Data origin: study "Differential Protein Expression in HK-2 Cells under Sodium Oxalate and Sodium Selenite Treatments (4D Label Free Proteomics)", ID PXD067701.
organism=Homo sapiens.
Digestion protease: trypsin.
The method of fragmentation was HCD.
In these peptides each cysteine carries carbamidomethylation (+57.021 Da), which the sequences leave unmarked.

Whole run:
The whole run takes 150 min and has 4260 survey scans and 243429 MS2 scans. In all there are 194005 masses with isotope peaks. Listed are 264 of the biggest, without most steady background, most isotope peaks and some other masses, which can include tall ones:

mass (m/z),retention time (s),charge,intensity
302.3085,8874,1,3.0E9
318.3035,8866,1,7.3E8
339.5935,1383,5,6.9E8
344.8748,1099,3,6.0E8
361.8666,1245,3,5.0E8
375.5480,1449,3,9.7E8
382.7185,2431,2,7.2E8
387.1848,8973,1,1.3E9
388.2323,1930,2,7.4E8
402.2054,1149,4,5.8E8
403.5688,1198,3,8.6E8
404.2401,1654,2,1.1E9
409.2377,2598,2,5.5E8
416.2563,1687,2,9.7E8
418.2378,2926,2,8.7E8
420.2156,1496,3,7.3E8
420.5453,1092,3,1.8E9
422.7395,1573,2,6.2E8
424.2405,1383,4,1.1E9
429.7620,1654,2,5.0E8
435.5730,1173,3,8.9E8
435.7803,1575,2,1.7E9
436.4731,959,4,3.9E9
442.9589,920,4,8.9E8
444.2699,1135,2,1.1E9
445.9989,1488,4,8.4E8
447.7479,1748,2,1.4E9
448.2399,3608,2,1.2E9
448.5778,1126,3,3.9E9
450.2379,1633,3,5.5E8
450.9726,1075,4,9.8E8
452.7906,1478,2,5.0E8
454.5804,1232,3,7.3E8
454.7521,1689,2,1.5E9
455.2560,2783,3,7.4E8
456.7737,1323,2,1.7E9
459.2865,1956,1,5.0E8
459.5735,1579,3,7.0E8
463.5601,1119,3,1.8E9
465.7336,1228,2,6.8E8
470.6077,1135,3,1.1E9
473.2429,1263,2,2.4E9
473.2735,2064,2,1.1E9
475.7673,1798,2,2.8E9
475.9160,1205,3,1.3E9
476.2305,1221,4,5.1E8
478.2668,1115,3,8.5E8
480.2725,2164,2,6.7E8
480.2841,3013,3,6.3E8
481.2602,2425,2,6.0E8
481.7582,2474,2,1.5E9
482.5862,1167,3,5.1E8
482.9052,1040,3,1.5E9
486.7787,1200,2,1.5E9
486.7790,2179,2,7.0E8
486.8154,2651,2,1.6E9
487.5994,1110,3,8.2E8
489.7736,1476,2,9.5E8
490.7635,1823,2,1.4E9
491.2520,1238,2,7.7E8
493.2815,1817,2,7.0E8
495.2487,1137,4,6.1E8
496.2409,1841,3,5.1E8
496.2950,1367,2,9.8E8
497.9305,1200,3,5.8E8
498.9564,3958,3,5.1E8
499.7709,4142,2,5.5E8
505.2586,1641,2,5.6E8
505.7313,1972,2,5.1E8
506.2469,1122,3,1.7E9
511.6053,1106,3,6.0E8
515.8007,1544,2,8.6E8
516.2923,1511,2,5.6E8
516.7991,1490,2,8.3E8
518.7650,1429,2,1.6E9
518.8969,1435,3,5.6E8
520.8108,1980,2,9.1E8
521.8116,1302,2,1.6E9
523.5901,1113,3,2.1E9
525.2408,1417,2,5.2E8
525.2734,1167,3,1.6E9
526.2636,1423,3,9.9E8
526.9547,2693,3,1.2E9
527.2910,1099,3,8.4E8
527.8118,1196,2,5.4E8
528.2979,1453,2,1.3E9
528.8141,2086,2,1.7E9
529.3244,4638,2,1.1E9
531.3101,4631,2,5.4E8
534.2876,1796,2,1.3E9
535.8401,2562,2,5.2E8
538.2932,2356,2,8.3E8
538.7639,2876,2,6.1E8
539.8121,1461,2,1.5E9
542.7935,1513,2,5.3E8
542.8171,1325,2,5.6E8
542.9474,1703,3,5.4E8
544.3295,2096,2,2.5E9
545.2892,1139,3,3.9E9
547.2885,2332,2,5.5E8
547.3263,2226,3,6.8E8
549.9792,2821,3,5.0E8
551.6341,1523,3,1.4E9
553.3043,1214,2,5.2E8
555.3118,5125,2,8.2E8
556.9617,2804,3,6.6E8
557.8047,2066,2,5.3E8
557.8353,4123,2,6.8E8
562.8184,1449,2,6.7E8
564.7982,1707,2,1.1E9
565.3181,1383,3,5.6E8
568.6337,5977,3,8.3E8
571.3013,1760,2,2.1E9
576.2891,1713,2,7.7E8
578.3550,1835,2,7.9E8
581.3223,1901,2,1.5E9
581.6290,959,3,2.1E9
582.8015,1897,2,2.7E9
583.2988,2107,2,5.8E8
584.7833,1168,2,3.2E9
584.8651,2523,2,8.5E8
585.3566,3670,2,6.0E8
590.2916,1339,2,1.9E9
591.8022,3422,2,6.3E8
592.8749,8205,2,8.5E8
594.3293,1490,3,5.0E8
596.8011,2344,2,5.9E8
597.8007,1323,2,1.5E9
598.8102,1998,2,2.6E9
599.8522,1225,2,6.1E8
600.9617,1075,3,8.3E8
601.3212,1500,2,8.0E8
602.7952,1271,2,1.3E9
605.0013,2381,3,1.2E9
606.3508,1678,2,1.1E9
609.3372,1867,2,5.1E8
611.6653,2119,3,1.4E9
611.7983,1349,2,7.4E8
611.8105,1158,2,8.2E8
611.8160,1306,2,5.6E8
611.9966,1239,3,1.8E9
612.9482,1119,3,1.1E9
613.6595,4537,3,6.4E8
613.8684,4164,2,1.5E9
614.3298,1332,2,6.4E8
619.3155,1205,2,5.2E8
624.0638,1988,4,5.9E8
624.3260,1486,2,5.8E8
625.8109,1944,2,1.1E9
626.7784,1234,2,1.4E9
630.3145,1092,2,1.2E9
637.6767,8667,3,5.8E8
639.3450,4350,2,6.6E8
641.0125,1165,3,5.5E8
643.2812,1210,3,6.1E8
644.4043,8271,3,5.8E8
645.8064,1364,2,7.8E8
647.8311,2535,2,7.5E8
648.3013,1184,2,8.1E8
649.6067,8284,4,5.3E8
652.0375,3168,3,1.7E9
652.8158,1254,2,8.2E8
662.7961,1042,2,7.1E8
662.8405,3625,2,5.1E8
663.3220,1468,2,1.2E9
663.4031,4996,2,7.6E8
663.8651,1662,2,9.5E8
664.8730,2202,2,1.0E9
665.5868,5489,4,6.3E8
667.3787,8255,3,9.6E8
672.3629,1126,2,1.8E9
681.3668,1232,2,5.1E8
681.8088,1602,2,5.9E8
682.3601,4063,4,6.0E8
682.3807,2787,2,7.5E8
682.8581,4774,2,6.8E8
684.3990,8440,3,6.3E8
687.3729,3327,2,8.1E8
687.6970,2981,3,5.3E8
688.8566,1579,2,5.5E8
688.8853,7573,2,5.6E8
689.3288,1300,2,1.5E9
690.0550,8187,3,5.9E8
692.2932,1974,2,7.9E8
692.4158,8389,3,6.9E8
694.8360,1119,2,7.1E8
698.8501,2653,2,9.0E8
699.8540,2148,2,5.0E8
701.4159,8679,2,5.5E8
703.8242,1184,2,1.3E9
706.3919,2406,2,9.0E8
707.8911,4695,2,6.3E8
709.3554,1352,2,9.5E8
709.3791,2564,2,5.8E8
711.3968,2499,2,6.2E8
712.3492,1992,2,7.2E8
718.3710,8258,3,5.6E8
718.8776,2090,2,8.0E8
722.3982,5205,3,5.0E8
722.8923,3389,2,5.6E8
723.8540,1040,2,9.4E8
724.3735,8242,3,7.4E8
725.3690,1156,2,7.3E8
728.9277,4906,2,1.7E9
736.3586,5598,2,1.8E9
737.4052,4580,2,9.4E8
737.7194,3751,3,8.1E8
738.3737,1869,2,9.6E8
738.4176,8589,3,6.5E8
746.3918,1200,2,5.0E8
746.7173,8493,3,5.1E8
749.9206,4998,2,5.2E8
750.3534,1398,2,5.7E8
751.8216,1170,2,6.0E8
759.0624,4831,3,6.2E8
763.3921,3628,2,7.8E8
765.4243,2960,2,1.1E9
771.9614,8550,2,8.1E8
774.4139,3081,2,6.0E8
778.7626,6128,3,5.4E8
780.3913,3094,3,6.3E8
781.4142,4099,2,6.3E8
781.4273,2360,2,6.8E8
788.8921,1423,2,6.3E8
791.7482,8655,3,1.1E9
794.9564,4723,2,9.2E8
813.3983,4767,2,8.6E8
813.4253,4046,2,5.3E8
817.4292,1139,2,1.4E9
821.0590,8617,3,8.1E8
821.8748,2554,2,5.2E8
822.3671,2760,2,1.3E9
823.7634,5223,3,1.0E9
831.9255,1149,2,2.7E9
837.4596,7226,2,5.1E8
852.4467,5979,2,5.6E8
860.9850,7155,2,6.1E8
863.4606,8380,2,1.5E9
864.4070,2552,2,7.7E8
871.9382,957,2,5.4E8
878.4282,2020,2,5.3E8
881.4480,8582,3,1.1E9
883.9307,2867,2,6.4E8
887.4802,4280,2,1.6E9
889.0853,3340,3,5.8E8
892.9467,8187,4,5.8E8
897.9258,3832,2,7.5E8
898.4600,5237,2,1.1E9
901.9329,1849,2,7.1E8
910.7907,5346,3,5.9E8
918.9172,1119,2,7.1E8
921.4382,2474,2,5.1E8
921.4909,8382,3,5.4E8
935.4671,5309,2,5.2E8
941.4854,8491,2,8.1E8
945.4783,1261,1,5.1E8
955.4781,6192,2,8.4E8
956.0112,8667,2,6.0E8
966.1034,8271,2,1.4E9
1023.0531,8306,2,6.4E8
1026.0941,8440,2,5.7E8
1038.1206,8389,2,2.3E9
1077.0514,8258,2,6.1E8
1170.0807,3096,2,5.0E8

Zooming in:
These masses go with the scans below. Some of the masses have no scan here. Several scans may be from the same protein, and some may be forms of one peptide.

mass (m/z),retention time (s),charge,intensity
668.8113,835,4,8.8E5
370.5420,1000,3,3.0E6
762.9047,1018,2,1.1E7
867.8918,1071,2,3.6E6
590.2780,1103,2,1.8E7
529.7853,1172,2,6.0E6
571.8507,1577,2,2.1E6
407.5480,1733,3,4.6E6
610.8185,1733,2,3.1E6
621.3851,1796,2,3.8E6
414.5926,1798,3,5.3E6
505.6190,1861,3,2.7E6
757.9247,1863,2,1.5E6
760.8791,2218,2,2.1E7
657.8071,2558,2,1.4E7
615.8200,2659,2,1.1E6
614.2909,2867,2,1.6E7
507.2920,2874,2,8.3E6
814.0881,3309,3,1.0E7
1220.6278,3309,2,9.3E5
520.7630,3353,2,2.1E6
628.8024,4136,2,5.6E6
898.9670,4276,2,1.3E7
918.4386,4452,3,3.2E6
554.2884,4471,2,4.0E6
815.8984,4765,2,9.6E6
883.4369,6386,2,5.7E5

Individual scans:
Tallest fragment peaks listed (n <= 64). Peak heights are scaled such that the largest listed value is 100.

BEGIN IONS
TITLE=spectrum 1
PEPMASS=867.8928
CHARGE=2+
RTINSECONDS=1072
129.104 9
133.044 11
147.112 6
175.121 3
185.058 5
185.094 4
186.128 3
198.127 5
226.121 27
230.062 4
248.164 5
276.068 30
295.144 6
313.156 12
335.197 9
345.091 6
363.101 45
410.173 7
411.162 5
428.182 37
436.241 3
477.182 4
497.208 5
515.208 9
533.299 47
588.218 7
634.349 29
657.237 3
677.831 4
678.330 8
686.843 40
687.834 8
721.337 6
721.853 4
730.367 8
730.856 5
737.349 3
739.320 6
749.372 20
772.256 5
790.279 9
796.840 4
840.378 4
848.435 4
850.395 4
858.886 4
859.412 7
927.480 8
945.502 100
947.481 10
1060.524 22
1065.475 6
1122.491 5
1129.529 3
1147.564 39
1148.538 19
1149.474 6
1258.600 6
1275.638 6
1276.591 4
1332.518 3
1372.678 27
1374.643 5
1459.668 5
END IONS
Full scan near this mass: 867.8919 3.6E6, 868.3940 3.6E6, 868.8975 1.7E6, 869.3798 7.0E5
What each peak is: 147.112 (y1 +K), 248.164 (y2 +T), 335.197 (y3 +S), 436.241 (y4 +T), 533.299 (y5 +P), 634.349 (y6 +T), 749.372 (y7 +D), 848.435 (y8 +V), 945.502 (y9 +P), 1060.524 (y10 +D), 1147.564 (y11 +S), 1275.638 (y12 +Q), 1372.678 (y13 +P), 686.843 (y13 2+), 730.367 (y14 2+ +S), 276.068 (b2 +CD), 363.101 (b3 +S), 588.218 (b5 +PQ), 790.279 (b7 +SD), 129.104 (y1-H2O), 927.480 (y9-H2O), 1258.600 (y12-NH3), 677.831 (y13-H2O 2+), 678.330 (y13-NH3 2+), 721.853 (y14-NH3 2+), 345.091 (b3-H2O), 657.237 (b6-H2O), 772.256 (b7-H2O), 133.044 (a1), 858.886 (p-H2O 2+), 185.094 (int. SP), 198.127 (int. PQ-CO), 226.121 (int. PQ), 295.144 (int. SPQ-H2O), 313.156 (int. SPQ), 428.182 (int. DSPQ)
Candidate: CDSPQSDPVDTPTSTK 99%

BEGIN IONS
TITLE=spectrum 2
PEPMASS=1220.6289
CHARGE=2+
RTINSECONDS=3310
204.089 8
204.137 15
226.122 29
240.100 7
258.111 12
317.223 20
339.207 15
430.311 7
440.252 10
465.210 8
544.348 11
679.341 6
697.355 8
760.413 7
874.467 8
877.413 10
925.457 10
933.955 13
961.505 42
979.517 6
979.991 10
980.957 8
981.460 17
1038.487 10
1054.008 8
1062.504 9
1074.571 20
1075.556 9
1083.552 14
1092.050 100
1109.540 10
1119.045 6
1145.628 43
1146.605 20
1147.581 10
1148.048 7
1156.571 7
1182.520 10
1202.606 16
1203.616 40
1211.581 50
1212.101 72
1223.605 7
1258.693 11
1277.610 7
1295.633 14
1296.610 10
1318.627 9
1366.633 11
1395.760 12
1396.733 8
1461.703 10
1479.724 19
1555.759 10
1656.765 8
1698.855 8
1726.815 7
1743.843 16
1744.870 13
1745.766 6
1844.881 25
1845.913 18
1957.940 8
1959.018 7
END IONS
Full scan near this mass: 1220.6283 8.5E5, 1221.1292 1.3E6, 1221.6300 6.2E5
What each peak is: 204.137 (y2 +GK), 317.223 (y3 +L), 544.348 (y5 +NL), 760.413 (y7 +SE), 874.467 (y8 +N), 961.505 (y9 +S), 1074.571 (y10 +I), 1145.628 (y11 +A), 1258.693 (y12 +I), 1395.760 (y13 +H), 1555.759 (y14 +C), 1743.843 (y16 +ST), 1844.881 (y17 +T), 979.517 (y18 2+ +L), 1092.050 (y20 2+ +PQ), 258.111 (b2 +EQ), 697.355 (b6), 1182.520 (b10), 1366.633 (b12 +IA), 1479.724 (b13 +I), 1062.504 (b19 2+), 1119.045 (b20 2+ +L), 1726.815 (y16-NH3), 1083.552 (y20-NH3 2+), 1147.581 (y21-NH3 2+), 240.100 (b2-H2O), 465.210 (b4-H2O), 679.341 (b6-H2O), 1277.610 (b11-H2O), 1461.703 (b13-H2O), 1054.008 (b19-NH3 2+), 1212.101 (p-NH3 2+), 440.252 (int. PQLT)
Candidate: EQPQLTSTCHIAISNSENLLGK 99%

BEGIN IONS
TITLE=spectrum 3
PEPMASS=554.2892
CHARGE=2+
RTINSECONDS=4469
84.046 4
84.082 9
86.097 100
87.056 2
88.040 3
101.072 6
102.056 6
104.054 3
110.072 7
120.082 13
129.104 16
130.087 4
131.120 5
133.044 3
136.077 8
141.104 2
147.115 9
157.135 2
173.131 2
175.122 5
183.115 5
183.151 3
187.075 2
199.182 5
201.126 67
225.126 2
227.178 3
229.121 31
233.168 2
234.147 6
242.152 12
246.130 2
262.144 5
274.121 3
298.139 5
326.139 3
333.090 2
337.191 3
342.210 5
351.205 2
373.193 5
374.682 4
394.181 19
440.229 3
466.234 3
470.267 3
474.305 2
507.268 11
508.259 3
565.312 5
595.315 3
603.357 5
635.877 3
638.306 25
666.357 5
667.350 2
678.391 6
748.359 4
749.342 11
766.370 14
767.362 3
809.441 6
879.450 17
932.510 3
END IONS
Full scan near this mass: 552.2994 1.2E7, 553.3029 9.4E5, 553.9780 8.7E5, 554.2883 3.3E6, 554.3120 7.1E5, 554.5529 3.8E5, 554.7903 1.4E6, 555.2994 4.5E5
What each peak is: 147.115 (y1 +K), 234.147 (y2 +S), 394.181 (y3 +C), 507.268 (y4 +I), 638.306 (y5 +M), 766.370 (y6 +Q), 879.450 (y7 +L), 440.229 (y7 2+), 229.121 (b2 +DI), 342.210 (b3 +L), 470.267 (b4 +Q), 129.104 (y1-H2O), 130.087 (y1-NH3), 748.359 (y6-H2O), 749.342 (y6-NH3), 374.682 (y6-H2O 2+), 88.040 (a1), 201.126 (a2), 199.182 (int. IL-CO), 227.178 (int. IL), 242.152 (int. LQ), 373.193 (int. LQM), 84.046 (immonium Q-NH3), 84.082 (immonium K-NH3), 86.097 (immonium L/I), 101.072 (immonium Q), 104.054 (immonium M), 133.044 (immonium C(cam))
Candidate: DILQMICSK 99%

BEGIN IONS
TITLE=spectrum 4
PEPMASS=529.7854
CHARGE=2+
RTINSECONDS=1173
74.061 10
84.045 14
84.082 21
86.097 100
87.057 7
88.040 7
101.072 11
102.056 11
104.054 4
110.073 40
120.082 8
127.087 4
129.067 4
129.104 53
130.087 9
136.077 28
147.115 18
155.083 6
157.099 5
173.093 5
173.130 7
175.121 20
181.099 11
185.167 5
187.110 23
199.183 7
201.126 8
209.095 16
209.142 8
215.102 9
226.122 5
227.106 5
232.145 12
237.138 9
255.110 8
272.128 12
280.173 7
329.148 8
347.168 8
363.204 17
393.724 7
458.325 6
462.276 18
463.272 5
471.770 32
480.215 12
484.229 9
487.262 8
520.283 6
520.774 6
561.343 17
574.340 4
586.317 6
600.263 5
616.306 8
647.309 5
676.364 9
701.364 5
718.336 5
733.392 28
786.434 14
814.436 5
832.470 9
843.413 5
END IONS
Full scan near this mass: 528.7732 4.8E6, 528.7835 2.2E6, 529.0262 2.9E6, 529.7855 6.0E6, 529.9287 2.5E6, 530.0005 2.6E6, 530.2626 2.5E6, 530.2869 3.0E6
What each peak is: 175.121 (y1 +R), 363.204 (y3 +ST), 462.276 (y4 +V), 561.343 (y5 +V), 676.364 (y6 +D), 733.392 (y7 +G), 832.470 (y8 +V), 227.106 (b2 +EP), 209.095 (b2-H2O), 480.215 (b5-H2O), 102.056 (a1), 520.774 (p-H2O 2+), 272.128 (int. VGD), 74.061 (immonium T), 84.045 (immonium E-H2O), 88.040 (immonium D)
Candidate: EPVGDVVSTR 99%

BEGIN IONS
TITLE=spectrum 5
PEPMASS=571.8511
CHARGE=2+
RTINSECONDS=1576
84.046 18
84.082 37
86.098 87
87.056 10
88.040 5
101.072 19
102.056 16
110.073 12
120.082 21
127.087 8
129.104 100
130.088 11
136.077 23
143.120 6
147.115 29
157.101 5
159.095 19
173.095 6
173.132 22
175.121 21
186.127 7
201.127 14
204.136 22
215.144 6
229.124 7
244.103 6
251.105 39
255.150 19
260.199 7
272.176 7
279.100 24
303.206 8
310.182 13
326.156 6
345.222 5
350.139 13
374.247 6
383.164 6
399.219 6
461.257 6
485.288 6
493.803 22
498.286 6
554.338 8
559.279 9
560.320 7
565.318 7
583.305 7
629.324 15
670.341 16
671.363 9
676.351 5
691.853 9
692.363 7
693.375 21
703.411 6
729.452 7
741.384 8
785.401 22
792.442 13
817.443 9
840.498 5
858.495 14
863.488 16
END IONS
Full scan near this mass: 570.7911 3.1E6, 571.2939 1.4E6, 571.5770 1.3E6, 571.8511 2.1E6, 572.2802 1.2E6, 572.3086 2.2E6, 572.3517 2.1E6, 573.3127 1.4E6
What each peak is: 147.115 (y1 +K), 204.136 (y2 +G), 303.206 (y3 +V), 374.247 (y4 +A), 729.452 (y7 +ELL), 858.495 (y8 +E), 493.803 (y9 2+ +K), 157.101 (b2 +GV), 840.498 (b8), 130.088 (y1-NH3), 186.127 (y2-H2O), 485.288 (y9-NH3 2+), 129.104 (a2), 84.046 (immonium E-H2O), 84.082 (immonium K-NH3), 86.098 (immonium L/I), 102.056 (immonium E)
Candidate: GVKEELLAVGK 99%

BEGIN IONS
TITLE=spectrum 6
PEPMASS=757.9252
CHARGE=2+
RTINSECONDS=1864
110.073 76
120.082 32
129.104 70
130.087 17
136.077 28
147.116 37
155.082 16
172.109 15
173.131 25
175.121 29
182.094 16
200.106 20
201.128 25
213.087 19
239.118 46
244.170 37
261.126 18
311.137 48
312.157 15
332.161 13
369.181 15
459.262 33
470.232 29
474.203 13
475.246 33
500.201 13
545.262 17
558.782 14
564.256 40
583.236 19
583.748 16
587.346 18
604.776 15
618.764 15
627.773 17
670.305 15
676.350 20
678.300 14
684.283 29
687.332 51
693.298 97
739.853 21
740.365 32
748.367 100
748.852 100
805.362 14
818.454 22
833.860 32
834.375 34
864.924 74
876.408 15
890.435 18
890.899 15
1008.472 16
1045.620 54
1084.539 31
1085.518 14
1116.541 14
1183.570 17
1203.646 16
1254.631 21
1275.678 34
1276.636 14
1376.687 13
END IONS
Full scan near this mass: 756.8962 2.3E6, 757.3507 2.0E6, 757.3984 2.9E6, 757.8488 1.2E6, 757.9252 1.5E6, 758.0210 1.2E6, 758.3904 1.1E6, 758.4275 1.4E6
What each peak is: 147.116 (y1 +K), 459.262 (y4 +PQS), 587.346 (y5 +K), 1045.620 (y9), 213.087 (b2 +DP), 312.157 (b3 +V), 369.181 (b4 +G), 470.232 (b5 +T), 129.104 (y1-H2O), 130.087 (y1-NH3), 676.350 (b13-NH3 2+), 120.082 (immonium F)
Candidate: DPVGTPTIFKPQSK 99%

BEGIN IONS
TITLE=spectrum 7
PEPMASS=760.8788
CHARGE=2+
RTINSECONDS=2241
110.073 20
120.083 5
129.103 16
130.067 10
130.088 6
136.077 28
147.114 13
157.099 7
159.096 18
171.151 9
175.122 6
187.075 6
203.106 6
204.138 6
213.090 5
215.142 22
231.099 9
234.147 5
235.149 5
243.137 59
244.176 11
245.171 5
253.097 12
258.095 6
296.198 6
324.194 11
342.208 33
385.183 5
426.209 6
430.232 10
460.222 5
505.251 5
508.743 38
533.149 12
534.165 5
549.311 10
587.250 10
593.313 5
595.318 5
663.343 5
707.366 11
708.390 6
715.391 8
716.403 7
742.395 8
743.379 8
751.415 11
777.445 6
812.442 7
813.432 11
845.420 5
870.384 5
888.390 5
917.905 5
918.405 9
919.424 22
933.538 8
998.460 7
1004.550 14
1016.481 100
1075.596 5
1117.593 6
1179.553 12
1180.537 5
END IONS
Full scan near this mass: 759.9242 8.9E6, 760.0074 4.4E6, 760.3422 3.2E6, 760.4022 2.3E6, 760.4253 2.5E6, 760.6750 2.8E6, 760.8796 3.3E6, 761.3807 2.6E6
What each peak is: 147.114 (y1 +K), 204.138 (y2 +G), 430.232 (y4 +PE), 919.424 (y8), 460.222 (y8 2+), 1016.481 (y9 +P), 508.743 (y9 2+), 1179.553 (y10 +Y), 243.137 (b2 +EL), 342.208 (b3 +V), 129.103 (y1-H2O), 130.088 (y1-NH3), 998.460 (y9-H2O), 324.194 (b3-H2O), 215.142 (a2), 187.075 (int. EG), 213.090 (int. PD), 587.250 (int. PPDYN), 136.077 (immonium Y)
Candidate: ELVYPPDYNPEGK 99%

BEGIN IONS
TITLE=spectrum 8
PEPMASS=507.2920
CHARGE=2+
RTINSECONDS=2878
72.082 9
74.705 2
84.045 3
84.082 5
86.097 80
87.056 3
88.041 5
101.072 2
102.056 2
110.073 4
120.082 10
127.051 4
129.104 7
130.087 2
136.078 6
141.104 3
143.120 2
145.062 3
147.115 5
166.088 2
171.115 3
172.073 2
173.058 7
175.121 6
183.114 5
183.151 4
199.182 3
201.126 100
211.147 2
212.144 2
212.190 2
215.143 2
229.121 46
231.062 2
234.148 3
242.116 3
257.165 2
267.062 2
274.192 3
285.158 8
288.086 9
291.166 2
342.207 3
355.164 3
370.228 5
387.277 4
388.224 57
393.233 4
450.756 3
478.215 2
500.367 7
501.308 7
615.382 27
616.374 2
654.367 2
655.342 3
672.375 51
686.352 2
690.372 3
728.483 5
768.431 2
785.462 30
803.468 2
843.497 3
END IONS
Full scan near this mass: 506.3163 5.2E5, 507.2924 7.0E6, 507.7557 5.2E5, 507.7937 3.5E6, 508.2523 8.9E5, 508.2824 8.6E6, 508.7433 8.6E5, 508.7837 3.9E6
What each peak is: 147.115 (y1 +K), 234.148 (y2 +S), 291.166 (y3 +G), 388.224 (y4 +P), 501.308 (y5 +L), 672.375 (y7 +GN), 785.462 (y8 +L), 393.233 (y8 2+), 229.121 (b2 +DL), 342.207 (b3 +L), 129.104 (y1-H2O), 130.087 (y1-NH3), 654.367 (y7-H2O), 655.342 (y7-NH3), 768.431 (y8-NH3), 88.041 (a1), 201.126 (a2), 127.051 (int. GS-H2O), 143.120 (int. LG-CO), 145.062 (int. GS), 171.115 (int. LG), 172.073 (int. GN), 183.151 (int. LP-CO), 211.147 (int. LP), 242.116 (int. PGS), 285.158 (int. LGN), 84.082 (immonium K-NH3), 86.097 (immonium L/I), 87.056 (immonium N)
Candidate: DLLGNLPGSK 99%

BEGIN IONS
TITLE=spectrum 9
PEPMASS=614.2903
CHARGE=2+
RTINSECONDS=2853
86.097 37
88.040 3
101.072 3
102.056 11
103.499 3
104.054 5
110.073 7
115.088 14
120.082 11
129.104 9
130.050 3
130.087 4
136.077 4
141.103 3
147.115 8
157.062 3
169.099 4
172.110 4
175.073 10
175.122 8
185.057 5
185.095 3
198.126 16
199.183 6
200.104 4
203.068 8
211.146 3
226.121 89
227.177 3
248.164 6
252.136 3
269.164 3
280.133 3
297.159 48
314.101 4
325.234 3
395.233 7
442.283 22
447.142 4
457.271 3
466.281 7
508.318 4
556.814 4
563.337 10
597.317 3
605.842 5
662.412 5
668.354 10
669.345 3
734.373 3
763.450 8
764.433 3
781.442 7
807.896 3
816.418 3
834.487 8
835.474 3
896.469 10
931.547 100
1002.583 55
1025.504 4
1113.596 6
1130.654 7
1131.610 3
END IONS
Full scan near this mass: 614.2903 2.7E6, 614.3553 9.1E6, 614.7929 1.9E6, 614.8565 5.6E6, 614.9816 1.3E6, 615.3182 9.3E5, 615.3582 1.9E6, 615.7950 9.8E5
What each peak is: 147.115 (y1 +K), 248.164 (y2 +T), 395.233 (y3 +F), 508.318 (y4 +L), 668.354 (y5 +C), 781.442 (y6 +I), 896.469 (y7 +D), 1025.504 (y8 +E), 203.068 (b2 +DS), 447.142 (b4 +ED), 129.104 (y1-H2O), 130.087 (y1-NH3), 185.057 (b2-H2O), 314.101 (b3-H2O), 88.040 (a1), 175.073 (a2), 86.097 (immonium L/I), 102.056 (immonium E), 120.082 (immonium F)
Candidate: DSEDICLFTK 99%

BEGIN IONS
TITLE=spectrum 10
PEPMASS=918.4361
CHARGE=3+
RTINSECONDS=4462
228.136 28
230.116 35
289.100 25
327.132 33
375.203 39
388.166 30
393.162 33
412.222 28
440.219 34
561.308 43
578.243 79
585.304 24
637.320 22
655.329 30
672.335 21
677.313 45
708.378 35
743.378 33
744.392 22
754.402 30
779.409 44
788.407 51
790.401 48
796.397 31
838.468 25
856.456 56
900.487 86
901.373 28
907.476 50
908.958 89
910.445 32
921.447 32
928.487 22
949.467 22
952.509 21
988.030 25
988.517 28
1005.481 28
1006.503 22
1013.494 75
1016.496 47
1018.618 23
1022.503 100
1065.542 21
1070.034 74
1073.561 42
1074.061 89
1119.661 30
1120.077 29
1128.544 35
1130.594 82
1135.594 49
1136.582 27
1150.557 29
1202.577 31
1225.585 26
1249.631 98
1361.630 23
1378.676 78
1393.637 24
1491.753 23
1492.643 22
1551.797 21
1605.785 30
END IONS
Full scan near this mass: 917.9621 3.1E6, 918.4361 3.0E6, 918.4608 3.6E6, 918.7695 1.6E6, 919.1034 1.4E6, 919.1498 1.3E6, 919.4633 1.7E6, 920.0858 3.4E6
What each peak is: 578.243 (y5), 677.313 (y6 +V), 790.401 (y7 +L), 921.447 (y8 +M), 1150.557 (y10 +TQ), 1393.637 (y13 +GGE), 585.304 (b5), 672.335 (b6 +S), 743.378 (b7 +A), 856.456 (b8 +L), 1016.496 (b9 +C), 1202.577 (b10 +W)
Candidate: REEAVSALCWGTGGETQMLVGCADR 90%
Further peaks fit a co-eluting peptide: QTNLENLDQAFSVAER (2+, m/z 917.96): 230.116 (b2), 375.203 (y3), 561.308 (y5), 708.378 (y6), 779.409 (y7), 907.476 (y8), 1022.503 (y9), 1135.594 (y10), 1249.631 (y11), 1378.676 (y12), 1491.753 (y13)

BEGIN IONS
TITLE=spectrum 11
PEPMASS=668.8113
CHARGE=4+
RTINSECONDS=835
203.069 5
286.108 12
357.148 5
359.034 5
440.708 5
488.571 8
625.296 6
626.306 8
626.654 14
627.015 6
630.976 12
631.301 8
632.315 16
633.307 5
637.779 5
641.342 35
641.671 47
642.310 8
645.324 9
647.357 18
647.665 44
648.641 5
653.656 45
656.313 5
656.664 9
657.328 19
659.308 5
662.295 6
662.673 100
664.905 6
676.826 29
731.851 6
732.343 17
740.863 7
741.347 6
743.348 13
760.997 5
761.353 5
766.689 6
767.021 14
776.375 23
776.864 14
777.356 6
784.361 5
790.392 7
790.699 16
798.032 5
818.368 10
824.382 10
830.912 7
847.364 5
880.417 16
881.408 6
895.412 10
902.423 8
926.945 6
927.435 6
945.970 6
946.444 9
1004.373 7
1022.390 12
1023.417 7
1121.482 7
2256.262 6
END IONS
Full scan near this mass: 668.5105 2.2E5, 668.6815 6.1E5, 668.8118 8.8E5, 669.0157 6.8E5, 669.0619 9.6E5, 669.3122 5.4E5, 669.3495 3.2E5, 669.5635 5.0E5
What each peak is: 656.313 (y6), 743.348 (y7 +S), 880.417 (y8 +H), 440.708 (y8 2+), 676.826 (y13 2+), 740.863 (y14 2+ +Q), 776.375 (y15 2+ +A), 926.945 (y18 2+ +DSV), 766.689 (y22 3+), 203.069 (b2 +DS), 1022.390 (b10), 1121.482 (b11 +V), 847.364 (b17 2+), 731.851 (y14-H2O 2+), 732.343 (y14-NH3 2+), 286.108 (b3-H2O), 357.148 (b4-H2O), 1004.373 (b10-H2O), 767.021 (y22 3+ isotope)
Candidate: DSTADDSKDSVAQGTTNVHSSEHAGR 90%

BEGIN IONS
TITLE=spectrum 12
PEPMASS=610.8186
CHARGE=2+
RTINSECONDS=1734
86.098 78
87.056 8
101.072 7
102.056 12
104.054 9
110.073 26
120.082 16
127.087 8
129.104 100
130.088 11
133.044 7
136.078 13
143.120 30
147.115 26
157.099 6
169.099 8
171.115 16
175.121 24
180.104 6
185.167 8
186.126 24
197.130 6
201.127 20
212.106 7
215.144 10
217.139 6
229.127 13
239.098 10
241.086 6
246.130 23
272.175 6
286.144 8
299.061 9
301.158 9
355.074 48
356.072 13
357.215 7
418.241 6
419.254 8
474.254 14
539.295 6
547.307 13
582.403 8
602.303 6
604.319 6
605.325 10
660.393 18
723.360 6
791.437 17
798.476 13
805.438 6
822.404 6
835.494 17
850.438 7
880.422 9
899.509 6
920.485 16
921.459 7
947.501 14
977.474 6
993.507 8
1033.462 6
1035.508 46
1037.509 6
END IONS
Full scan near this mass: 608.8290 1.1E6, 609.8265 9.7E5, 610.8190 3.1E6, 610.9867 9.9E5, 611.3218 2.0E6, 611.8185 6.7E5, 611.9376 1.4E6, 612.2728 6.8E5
What each peak is: 175.121 (y1 +R), 547.307 (y4 +QMI), 660.393 (y5 +L), 791.437 (y6 +M), 920.485 (y7 +E), 1035.508 (y8 +D), 186.126 (b2 +GK), 169.099 (b2-NH3), 602.303 (p-NH3 2+), 86.098 (immonium L/I), 101.072 (immonium Q), 102.056 (immonium E), 104.054 (immonium M)
Candidate: GKDEMLQMIR 99%

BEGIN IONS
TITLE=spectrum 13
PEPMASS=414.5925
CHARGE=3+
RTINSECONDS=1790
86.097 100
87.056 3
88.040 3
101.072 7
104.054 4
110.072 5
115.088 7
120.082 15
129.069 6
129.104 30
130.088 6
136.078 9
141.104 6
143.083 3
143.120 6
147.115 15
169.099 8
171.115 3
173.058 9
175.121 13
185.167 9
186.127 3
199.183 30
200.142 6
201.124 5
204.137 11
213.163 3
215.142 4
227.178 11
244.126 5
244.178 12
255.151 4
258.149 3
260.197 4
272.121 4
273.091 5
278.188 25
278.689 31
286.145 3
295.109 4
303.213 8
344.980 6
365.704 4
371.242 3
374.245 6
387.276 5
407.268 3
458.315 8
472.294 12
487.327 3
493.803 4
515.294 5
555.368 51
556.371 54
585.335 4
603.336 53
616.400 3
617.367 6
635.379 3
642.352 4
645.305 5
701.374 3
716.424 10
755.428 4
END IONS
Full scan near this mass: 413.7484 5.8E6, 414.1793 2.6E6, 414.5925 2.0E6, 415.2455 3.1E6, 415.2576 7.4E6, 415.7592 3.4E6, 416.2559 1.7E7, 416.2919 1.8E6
Relative to scan 5, this peptide measures about 99.07 Da heavier. Recurring here: scan 5's y1, y2, y4 and y9 2+.
What each peak is: 147.115 (y1 +K), 204.137 (y2 +G), 374.245 (y4 +AV), 487.327 (y5 +L), 493.803 (y9 2+), 642.352 (b6), 755.428 (b7 +L), 130.088 (y1-NH3), 186.127 (y2-H2O), 129.104 (a2), 86.097 (immonium L/I)
Candidate: VGVKEELLAVGK 99%

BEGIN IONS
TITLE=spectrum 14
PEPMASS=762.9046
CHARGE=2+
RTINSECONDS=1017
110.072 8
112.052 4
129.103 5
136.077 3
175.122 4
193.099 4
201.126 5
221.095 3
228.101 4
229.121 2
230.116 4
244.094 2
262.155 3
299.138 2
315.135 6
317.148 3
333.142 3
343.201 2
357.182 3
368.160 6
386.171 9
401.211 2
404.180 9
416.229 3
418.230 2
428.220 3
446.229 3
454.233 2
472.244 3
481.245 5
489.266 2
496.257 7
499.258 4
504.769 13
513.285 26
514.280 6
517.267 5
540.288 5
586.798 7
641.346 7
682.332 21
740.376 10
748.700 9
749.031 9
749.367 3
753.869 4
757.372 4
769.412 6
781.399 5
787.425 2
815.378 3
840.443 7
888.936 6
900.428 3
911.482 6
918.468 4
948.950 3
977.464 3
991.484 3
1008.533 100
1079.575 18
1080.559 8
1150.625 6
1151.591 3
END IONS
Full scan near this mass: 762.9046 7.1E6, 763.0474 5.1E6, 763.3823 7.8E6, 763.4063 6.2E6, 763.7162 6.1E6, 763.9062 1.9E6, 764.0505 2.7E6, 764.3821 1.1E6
What each peak is: 175.122 (y1 +R), 262.155 (y2 +S), 416.229 (y4 +PG), 513.285 (y5 +P), 641.346 (y6 +Q), 769.412 (y7 +Q), 840.443 (y8 +A), 911.482 (y9 +A), 1008.533 (y10 +P), 504.769 (y10 2+), 1079.575 (y11 +A), 540.288 (y11 2+), 1150.625 (y12 +A), 201.126 (b2 +LS), 446.229 (b5 +SSA), 517.267 (b6 +A), 496.257 (y5-NH3), 357.182 (b4-H2O), 428.220 (b5-H2O), 499.258 (b6-H2O), 230.116 (int. SAA), 317.148 (int. SSAA)
Candidate: LSSSAAPAAQQPPGSR 99%

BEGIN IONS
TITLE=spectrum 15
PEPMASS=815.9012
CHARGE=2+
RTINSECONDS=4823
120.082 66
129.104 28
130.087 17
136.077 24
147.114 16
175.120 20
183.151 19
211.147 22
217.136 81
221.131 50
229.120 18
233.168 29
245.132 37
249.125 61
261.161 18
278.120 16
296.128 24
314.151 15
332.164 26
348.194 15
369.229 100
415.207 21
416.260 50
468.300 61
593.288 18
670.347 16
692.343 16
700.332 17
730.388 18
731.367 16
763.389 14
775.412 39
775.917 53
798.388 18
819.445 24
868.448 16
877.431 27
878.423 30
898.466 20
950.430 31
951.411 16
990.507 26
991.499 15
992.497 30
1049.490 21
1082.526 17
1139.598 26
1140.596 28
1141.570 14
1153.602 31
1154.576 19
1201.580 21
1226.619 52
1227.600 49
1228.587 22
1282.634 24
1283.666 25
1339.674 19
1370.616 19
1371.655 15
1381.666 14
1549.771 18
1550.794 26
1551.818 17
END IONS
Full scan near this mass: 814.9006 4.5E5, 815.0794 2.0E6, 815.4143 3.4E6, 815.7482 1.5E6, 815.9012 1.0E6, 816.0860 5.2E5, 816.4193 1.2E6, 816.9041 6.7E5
What each peak is: 147.114 (y1 +K), 950.430 (y8), 1049.490 (y9 +V), 1370.616 (y12 +SSF), 261.161 (b2 +IF), 348.194 (b3 +S), 129.104 (y1-H2O), 130.087 (y1-NH3), 233.168 (a2), 120.082 (immonium F)
Candidate: IFSSFVSNWDEATK 60%

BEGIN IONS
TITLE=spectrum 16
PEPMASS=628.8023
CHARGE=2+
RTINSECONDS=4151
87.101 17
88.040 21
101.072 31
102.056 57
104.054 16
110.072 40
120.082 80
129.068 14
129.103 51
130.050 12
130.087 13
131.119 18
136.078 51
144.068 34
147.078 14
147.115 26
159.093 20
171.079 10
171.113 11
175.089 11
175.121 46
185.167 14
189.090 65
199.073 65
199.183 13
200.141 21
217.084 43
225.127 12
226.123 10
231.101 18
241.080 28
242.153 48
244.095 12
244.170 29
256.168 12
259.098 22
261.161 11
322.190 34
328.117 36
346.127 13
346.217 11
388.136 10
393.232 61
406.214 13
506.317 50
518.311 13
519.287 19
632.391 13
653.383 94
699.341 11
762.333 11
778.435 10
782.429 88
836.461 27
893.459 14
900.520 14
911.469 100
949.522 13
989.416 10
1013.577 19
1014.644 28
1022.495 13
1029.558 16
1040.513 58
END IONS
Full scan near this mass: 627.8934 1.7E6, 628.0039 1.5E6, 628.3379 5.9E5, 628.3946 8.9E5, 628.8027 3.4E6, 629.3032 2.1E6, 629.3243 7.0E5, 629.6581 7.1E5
What each peak is: 175.121 (y1 +R), 322.190 (y2 +F), 393.232 (y3 +A), 506.317 (y4 +L), 653.383 (y5 +F), 782.429 (y6 +E), 911.469 (y7 +E), 1040.513 (y8 +E), 217.084 (b2 +DT), 346.127 (b3 +E), 893.459 (y7-H2O), 1022.495 (y8-H2O), 199.073 (b2-H2O), 328.117 (b3-H2O), 88.040 (a1), 189.090 (a2), 231.101 (int. TE), 261.161 (int. FL), 388.136 (int. EEE), 102.056 (immonium E), 120.082 (immonium F)
Candidate: DTEEEFLAFR 99%

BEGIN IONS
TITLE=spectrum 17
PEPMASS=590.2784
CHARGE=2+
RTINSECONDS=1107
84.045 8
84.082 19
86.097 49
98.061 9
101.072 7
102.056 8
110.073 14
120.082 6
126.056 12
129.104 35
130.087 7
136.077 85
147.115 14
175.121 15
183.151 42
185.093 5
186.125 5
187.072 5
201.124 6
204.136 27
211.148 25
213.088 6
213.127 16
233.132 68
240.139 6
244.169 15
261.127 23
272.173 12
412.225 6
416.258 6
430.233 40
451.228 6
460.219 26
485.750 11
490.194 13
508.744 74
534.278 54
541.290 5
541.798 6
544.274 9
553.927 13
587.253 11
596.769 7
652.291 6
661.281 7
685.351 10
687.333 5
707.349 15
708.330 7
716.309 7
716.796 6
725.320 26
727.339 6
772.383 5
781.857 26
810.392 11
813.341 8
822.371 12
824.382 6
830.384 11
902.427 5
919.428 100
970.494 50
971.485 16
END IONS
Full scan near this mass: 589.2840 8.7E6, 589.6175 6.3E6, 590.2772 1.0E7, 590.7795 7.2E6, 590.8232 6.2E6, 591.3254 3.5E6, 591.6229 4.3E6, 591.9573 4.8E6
Against scan 7, the neutral mass is about 341.20 Da lighter. Recurring here: scan 7's y1, y2, y4, y8, y8 2+ and y9 2+.
What each peak is: 147.115 (y1 +K), 204.136 (y2 +G), 430.233 (y4 +PE), 544.274 (y5 +N), 707.349 (y6 +Y), 822.371 (y7 +D), 919.428 (y8 +P), 460.219 (y8 2+), 508.744 (y9 2+ +P), 261.127 (b2 +YP), 129.104 (y1-H2O), 130.087 (y1-NH3), 186.125 (y2-H2O), 412.225 (y4-H2O), 233.132 (a2), 185.093 (int. PD-CO), 213.088 (int. PD), 587.253 (int. PPDYN), 84.045 (immonium E-H2O), 84.082 (immonium K-NH3), 102.056 (immonium E), 136.077 (immonium Y)
Candidate: YPPDYNPEGK 99%

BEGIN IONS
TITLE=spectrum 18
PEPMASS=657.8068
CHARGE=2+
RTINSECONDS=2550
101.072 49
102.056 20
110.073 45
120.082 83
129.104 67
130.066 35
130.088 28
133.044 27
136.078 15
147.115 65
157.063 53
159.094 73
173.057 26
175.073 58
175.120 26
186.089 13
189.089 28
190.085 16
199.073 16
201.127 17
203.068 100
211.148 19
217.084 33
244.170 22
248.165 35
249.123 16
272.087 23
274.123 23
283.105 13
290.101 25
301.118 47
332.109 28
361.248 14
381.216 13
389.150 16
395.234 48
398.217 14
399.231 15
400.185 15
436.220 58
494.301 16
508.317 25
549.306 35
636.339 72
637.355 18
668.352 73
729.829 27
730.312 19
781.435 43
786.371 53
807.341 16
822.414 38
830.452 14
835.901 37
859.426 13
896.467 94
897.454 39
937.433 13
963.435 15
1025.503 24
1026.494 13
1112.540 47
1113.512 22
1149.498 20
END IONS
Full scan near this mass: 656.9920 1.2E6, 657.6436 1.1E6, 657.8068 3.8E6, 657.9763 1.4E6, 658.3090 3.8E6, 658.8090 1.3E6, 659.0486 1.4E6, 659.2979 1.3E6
Compared with scan 9, the neutral mass is about 87.03 Da heavier. Recurring here: that scan's y1, y2, y3, y4, y5, y6, y7 and y8. Shifted by that mass: that scan's b2 to 290.101 (b3 here).
What each peak is: 147.115 (y1 +K), 248.165 (y2 +T), 395.234 (y3 +F), 508.317 (y4 +L), 668.352 (y5 +C), 781.435 (y6 +I), 896.467 (y7 +D), 1025.503 (y8 +E), 1112.540 (y9 +S), 203.068 (b2 +SD), 290.101 (b3 +S), 129.104 (y1-H2O), 130.088 (y1-NH3), 272.087 (b3-H2O), 175.073 (a2), 389.150 (int. DIC), 102.056 (immonium E), 120.082 (immonium F), 133.044 (immonium C(cam))
Candidate: SDSEDICLFTK 99%

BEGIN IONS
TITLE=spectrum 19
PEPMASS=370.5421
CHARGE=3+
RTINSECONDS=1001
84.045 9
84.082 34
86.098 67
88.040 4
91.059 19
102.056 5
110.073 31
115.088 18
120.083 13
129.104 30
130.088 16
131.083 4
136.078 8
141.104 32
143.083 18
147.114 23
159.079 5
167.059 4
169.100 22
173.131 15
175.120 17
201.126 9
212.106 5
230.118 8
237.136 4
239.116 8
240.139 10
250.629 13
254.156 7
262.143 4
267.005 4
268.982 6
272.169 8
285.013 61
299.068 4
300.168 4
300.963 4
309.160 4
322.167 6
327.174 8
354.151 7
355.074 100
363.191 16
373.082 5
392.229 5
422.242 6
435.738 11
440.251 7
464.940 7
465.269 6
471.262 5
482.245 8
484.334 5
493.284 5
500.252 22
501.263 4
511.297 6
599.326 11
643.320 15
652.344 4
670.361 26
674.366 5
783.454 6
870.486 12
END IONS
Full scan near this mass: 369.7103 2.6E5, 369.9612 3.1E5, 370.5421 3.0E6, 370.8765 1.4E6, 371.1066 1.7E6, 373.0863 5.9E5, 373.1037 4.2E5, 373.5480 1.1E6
What each peak is: 147.114 (y1 +K), 262.143 (y2 +D), 363.191 (y3 +T), 500.252 (y4 +H), 250.629 (y4 2+), 599.326 (y5 +V), 300.168 (y5 2+), 670.361 (y6 +A), 783.454 (y7 +L), 392.229 (y7 2+), 870.486 (y8 +S), 435.738 (y8 2+), 471.262 (y9 2+ +A), 169.100 (b2 +PA), 240.139 (b3 +A), 327.174 (b4 +S), 440.251 (b5 +L), 511.297 (b6 +A), 482.245 (b10 2+), 129.104 (y1-H2O), 130.088 (y1-NH3), 652.344 (y6-H2O), 309.160 (b4-H2O), 422.242 (b5-H2O), 493.284 (b6-H2O), 141.104 (a2), 115.088 (int. AA-CO), 131.083 (int. AS-CO), 143.083 (int. AA), 159.079 (int. AS), 173.131 (int. SL-CO), 201.126 (int. SL), 212.106 (int. AAS-H2O), 230.118 (int. AAS), 237.136 (int. VH), 239.116 (int. HT), 84.082 (immonium K-NH3), 86.098 (immonium L/I), 88.040 (immonium D), 110.073 (immonium H)
Candidate: PAASLAVHTDK 99%

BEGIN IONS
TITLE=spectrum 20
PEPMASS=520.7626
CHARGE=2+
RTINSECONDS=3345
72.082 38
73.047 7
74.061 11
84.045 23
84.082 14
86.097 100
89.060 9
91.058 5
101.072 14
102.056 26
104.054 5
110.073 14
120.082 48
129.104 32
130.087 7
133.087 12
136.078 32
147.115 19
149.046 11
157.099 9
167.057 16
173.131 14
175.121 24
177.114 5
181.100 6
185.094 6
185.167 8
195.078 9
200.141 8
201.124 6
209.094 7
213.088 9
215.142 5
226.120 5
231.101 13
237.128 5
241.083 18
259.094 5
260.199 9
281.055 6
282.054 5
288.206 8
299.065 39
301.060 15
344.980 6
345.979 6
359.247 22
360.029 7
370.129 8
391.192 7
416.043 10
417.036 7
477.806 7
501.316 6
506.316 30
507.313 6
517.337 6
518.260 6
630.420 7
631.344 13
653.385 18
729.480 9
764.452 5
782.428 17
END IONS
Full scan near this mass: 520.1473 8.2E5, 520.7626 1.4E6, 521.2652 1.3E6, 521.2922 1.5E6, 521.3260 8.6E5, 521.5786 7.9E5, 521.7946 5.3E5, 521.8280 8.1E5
What each peak is: 175.121 (y1 +R), 288.206 (y2 +L), 359.247 (y3 +A), 506.316 (y4 +F), 653.385 (y5 +F), 782.428 (y6 +E), 259.094 (b2 +EE), 241.083 (b2-H2O), 370.129 (b3-H2O), 102.056 (a1), 231.101 (a2), 84.045 (immonium E-H2O), 86.097 (immonium L/I), 120.082 (immonium F)
Candidate: EEEFFALR 99%

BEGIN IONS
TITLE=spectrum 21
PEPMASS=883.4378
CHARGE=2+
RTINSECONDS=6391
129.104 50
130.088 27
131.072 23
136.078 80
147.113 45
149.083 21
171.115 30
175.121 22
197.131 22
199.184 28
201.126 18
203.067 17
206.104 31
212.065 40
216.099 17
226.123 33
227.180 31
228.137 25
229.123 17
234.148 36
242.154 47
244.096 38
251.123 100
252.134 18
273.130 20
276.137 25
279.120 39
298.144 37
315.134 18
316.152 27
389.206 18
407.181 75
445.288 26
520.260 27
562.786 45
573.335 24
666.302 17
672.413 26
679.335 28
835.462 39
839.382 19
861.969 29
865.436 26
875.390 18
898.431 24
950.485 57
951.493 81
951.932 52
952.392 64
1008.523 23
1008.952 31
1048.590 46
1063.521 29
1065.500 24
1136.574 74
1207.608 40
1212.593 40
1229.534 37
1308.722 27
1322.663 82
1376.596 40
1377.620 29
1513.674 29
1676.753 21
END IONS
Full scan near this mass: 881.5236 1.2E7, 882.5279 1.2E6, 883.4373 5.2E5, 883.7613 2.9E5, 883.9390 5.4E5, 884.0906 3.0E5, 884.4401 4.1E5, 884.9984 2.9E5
What each peak is: 147.113 (y1 +K), 573.335 (y5), 672.413 (y6 +V), 835.462 (y7 +Y), 950.485 (y8 +D), 1136.574 (y9 +W), 1207.608 (y10 +A), 1322.663 (y11 +D), 203.067 (b2 +DS), 316.152 (b3 +L), 130.088 (y1-NH3), 298.144 (b3-H2O), 136.078 (immonium Y)
Candidate: DSLQDAWDYVQAQVK 99%

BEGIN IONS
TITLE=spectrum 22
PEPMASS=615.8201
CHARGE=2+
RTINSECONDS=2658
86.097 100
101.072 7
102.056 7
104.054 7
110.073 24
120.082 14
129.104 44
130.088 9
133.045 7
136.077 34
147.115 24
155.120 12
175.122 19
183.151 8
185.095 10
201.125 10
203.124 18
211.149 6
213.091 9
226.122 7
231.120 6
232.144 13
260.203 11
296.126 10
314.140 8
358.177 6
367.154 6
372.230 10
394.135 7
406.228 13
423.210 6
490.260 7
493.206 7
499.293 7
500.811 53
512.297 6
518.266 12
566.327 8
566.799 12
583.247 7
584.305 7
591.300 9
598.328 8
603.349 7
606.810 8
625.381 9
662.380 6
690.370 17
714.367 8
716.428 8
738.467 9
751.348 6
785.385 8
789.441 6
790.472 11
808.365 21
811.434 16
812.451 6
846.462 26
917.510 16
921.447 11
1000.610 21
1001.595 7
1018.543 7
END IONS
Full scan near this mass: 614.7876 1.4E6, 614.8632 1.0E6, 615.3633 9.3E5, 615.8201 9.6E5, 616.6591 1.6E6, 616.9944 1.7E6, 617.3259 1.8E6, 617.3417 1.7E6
What each peak is: 175.122 (y1 +R), 232.144 (y2 +G), 591.300 (y5 +MLD), 690.370 (y6 +V), 789.441 (y7 +V), 846.462 (y8 +G), 1018.543 (y10 +TA), 213.091 (b2 +DP), 314.140 (b3 +T), 296.126 (b3-H2O), 185.095 (a2), 606.810 (p-H2O 2+), 86.097 (immonium L/I), 104.054 (immonium M)
Candidate: DPTAGVVMLDGR 99%

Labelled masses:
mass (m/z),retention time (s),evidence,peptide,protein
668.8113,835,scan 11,DSTADDSKDSVAQGTTNVHSSEHAGR,MKI67
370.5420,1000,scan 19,PAASLAVHTDK,PWP1
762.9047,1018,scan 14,LSSSAAPAAQQPPGSR,TPCN1
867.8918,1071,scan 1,CDSPQSDPVDTPTSTK,MKI67
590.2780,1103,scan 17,YPPDYNPEGK,XRCC6
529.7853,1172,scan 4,EPVGDVVSTR,MKI67
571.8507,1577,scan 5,GVKEELLAVGK,MKI67
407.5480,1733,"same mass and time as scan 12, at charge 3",GKDEMLQMIR,SMARCA5
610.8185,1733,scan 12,GKDEMLQMIR,SMARCA5
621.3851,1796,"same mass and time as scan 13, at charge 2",VGVKEELLAVGK,MKI67
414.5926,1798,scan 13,VGVKEELLAVGK,MKI67
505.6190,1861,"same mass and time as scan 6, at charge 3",DPVGTPTIFKPQSK,MKI67
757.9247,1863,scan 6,DPVGTPTIFKPQSK,MKI67
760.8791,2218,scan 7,ELVYPPDYNPEGK,XRCC6
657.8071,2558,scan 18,SDSEDICLFTK,RSL1D1
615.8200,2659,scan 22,DPTAGVVMLDGR,ABCB8
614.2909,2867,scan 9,DSEDICLFTK,RSL1D1
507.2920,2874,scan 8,DLLGNLPGSK,MKI67
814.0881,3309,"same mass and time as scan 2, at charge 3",EQPQLTSTCHIAISNSENLLGK,MKI67
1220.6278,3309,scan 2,EQPQLTSTCHIAISNSENLLGK,MKI67
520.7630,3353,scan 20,EEEFFALR,MKI67
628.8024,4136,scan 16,DTEEEFLAFR,MKI67
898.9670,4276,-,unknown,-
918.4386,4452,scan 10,REEAVSALCWGTGGETQMLVGCADR,WDR74
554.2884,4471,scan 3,DILQMICSK,MKI67
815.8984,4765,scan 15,IFSSFVSNWDEATK (uncertain),"RSL1D1, if the peptide is right"
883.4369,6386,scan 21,DSLQDAWDYVQAQVK,CD82

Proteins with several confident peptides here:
- Scans 1, 2, 3, 4, 5, 6, 8, 11, 13, 16 and 20: 11 peptides of Proliferation marker protein Ki-67 (MKI67, P46013). These scans cover residues 165-190, 637-645, 765-786, 1032-1043, 1251-1266, 1521-1528, 1763-1772, 1929-1938, 2227-2240 and 2969-2978 of its 3256 residues.
- Scans 7 and 17: 2 peptides of X-ray repair cross-complementing protein 6 (XRCC6, P12956). These scans cover residues 527-539 of its 609 residues.
- Scans 9 and 18: 2 peptides of Ribosomal L1 domain-containing protein 1 (RSL1D1, O76021). These scans cover residues 90-100 of its 490 residues. Scan 15 may belong here too.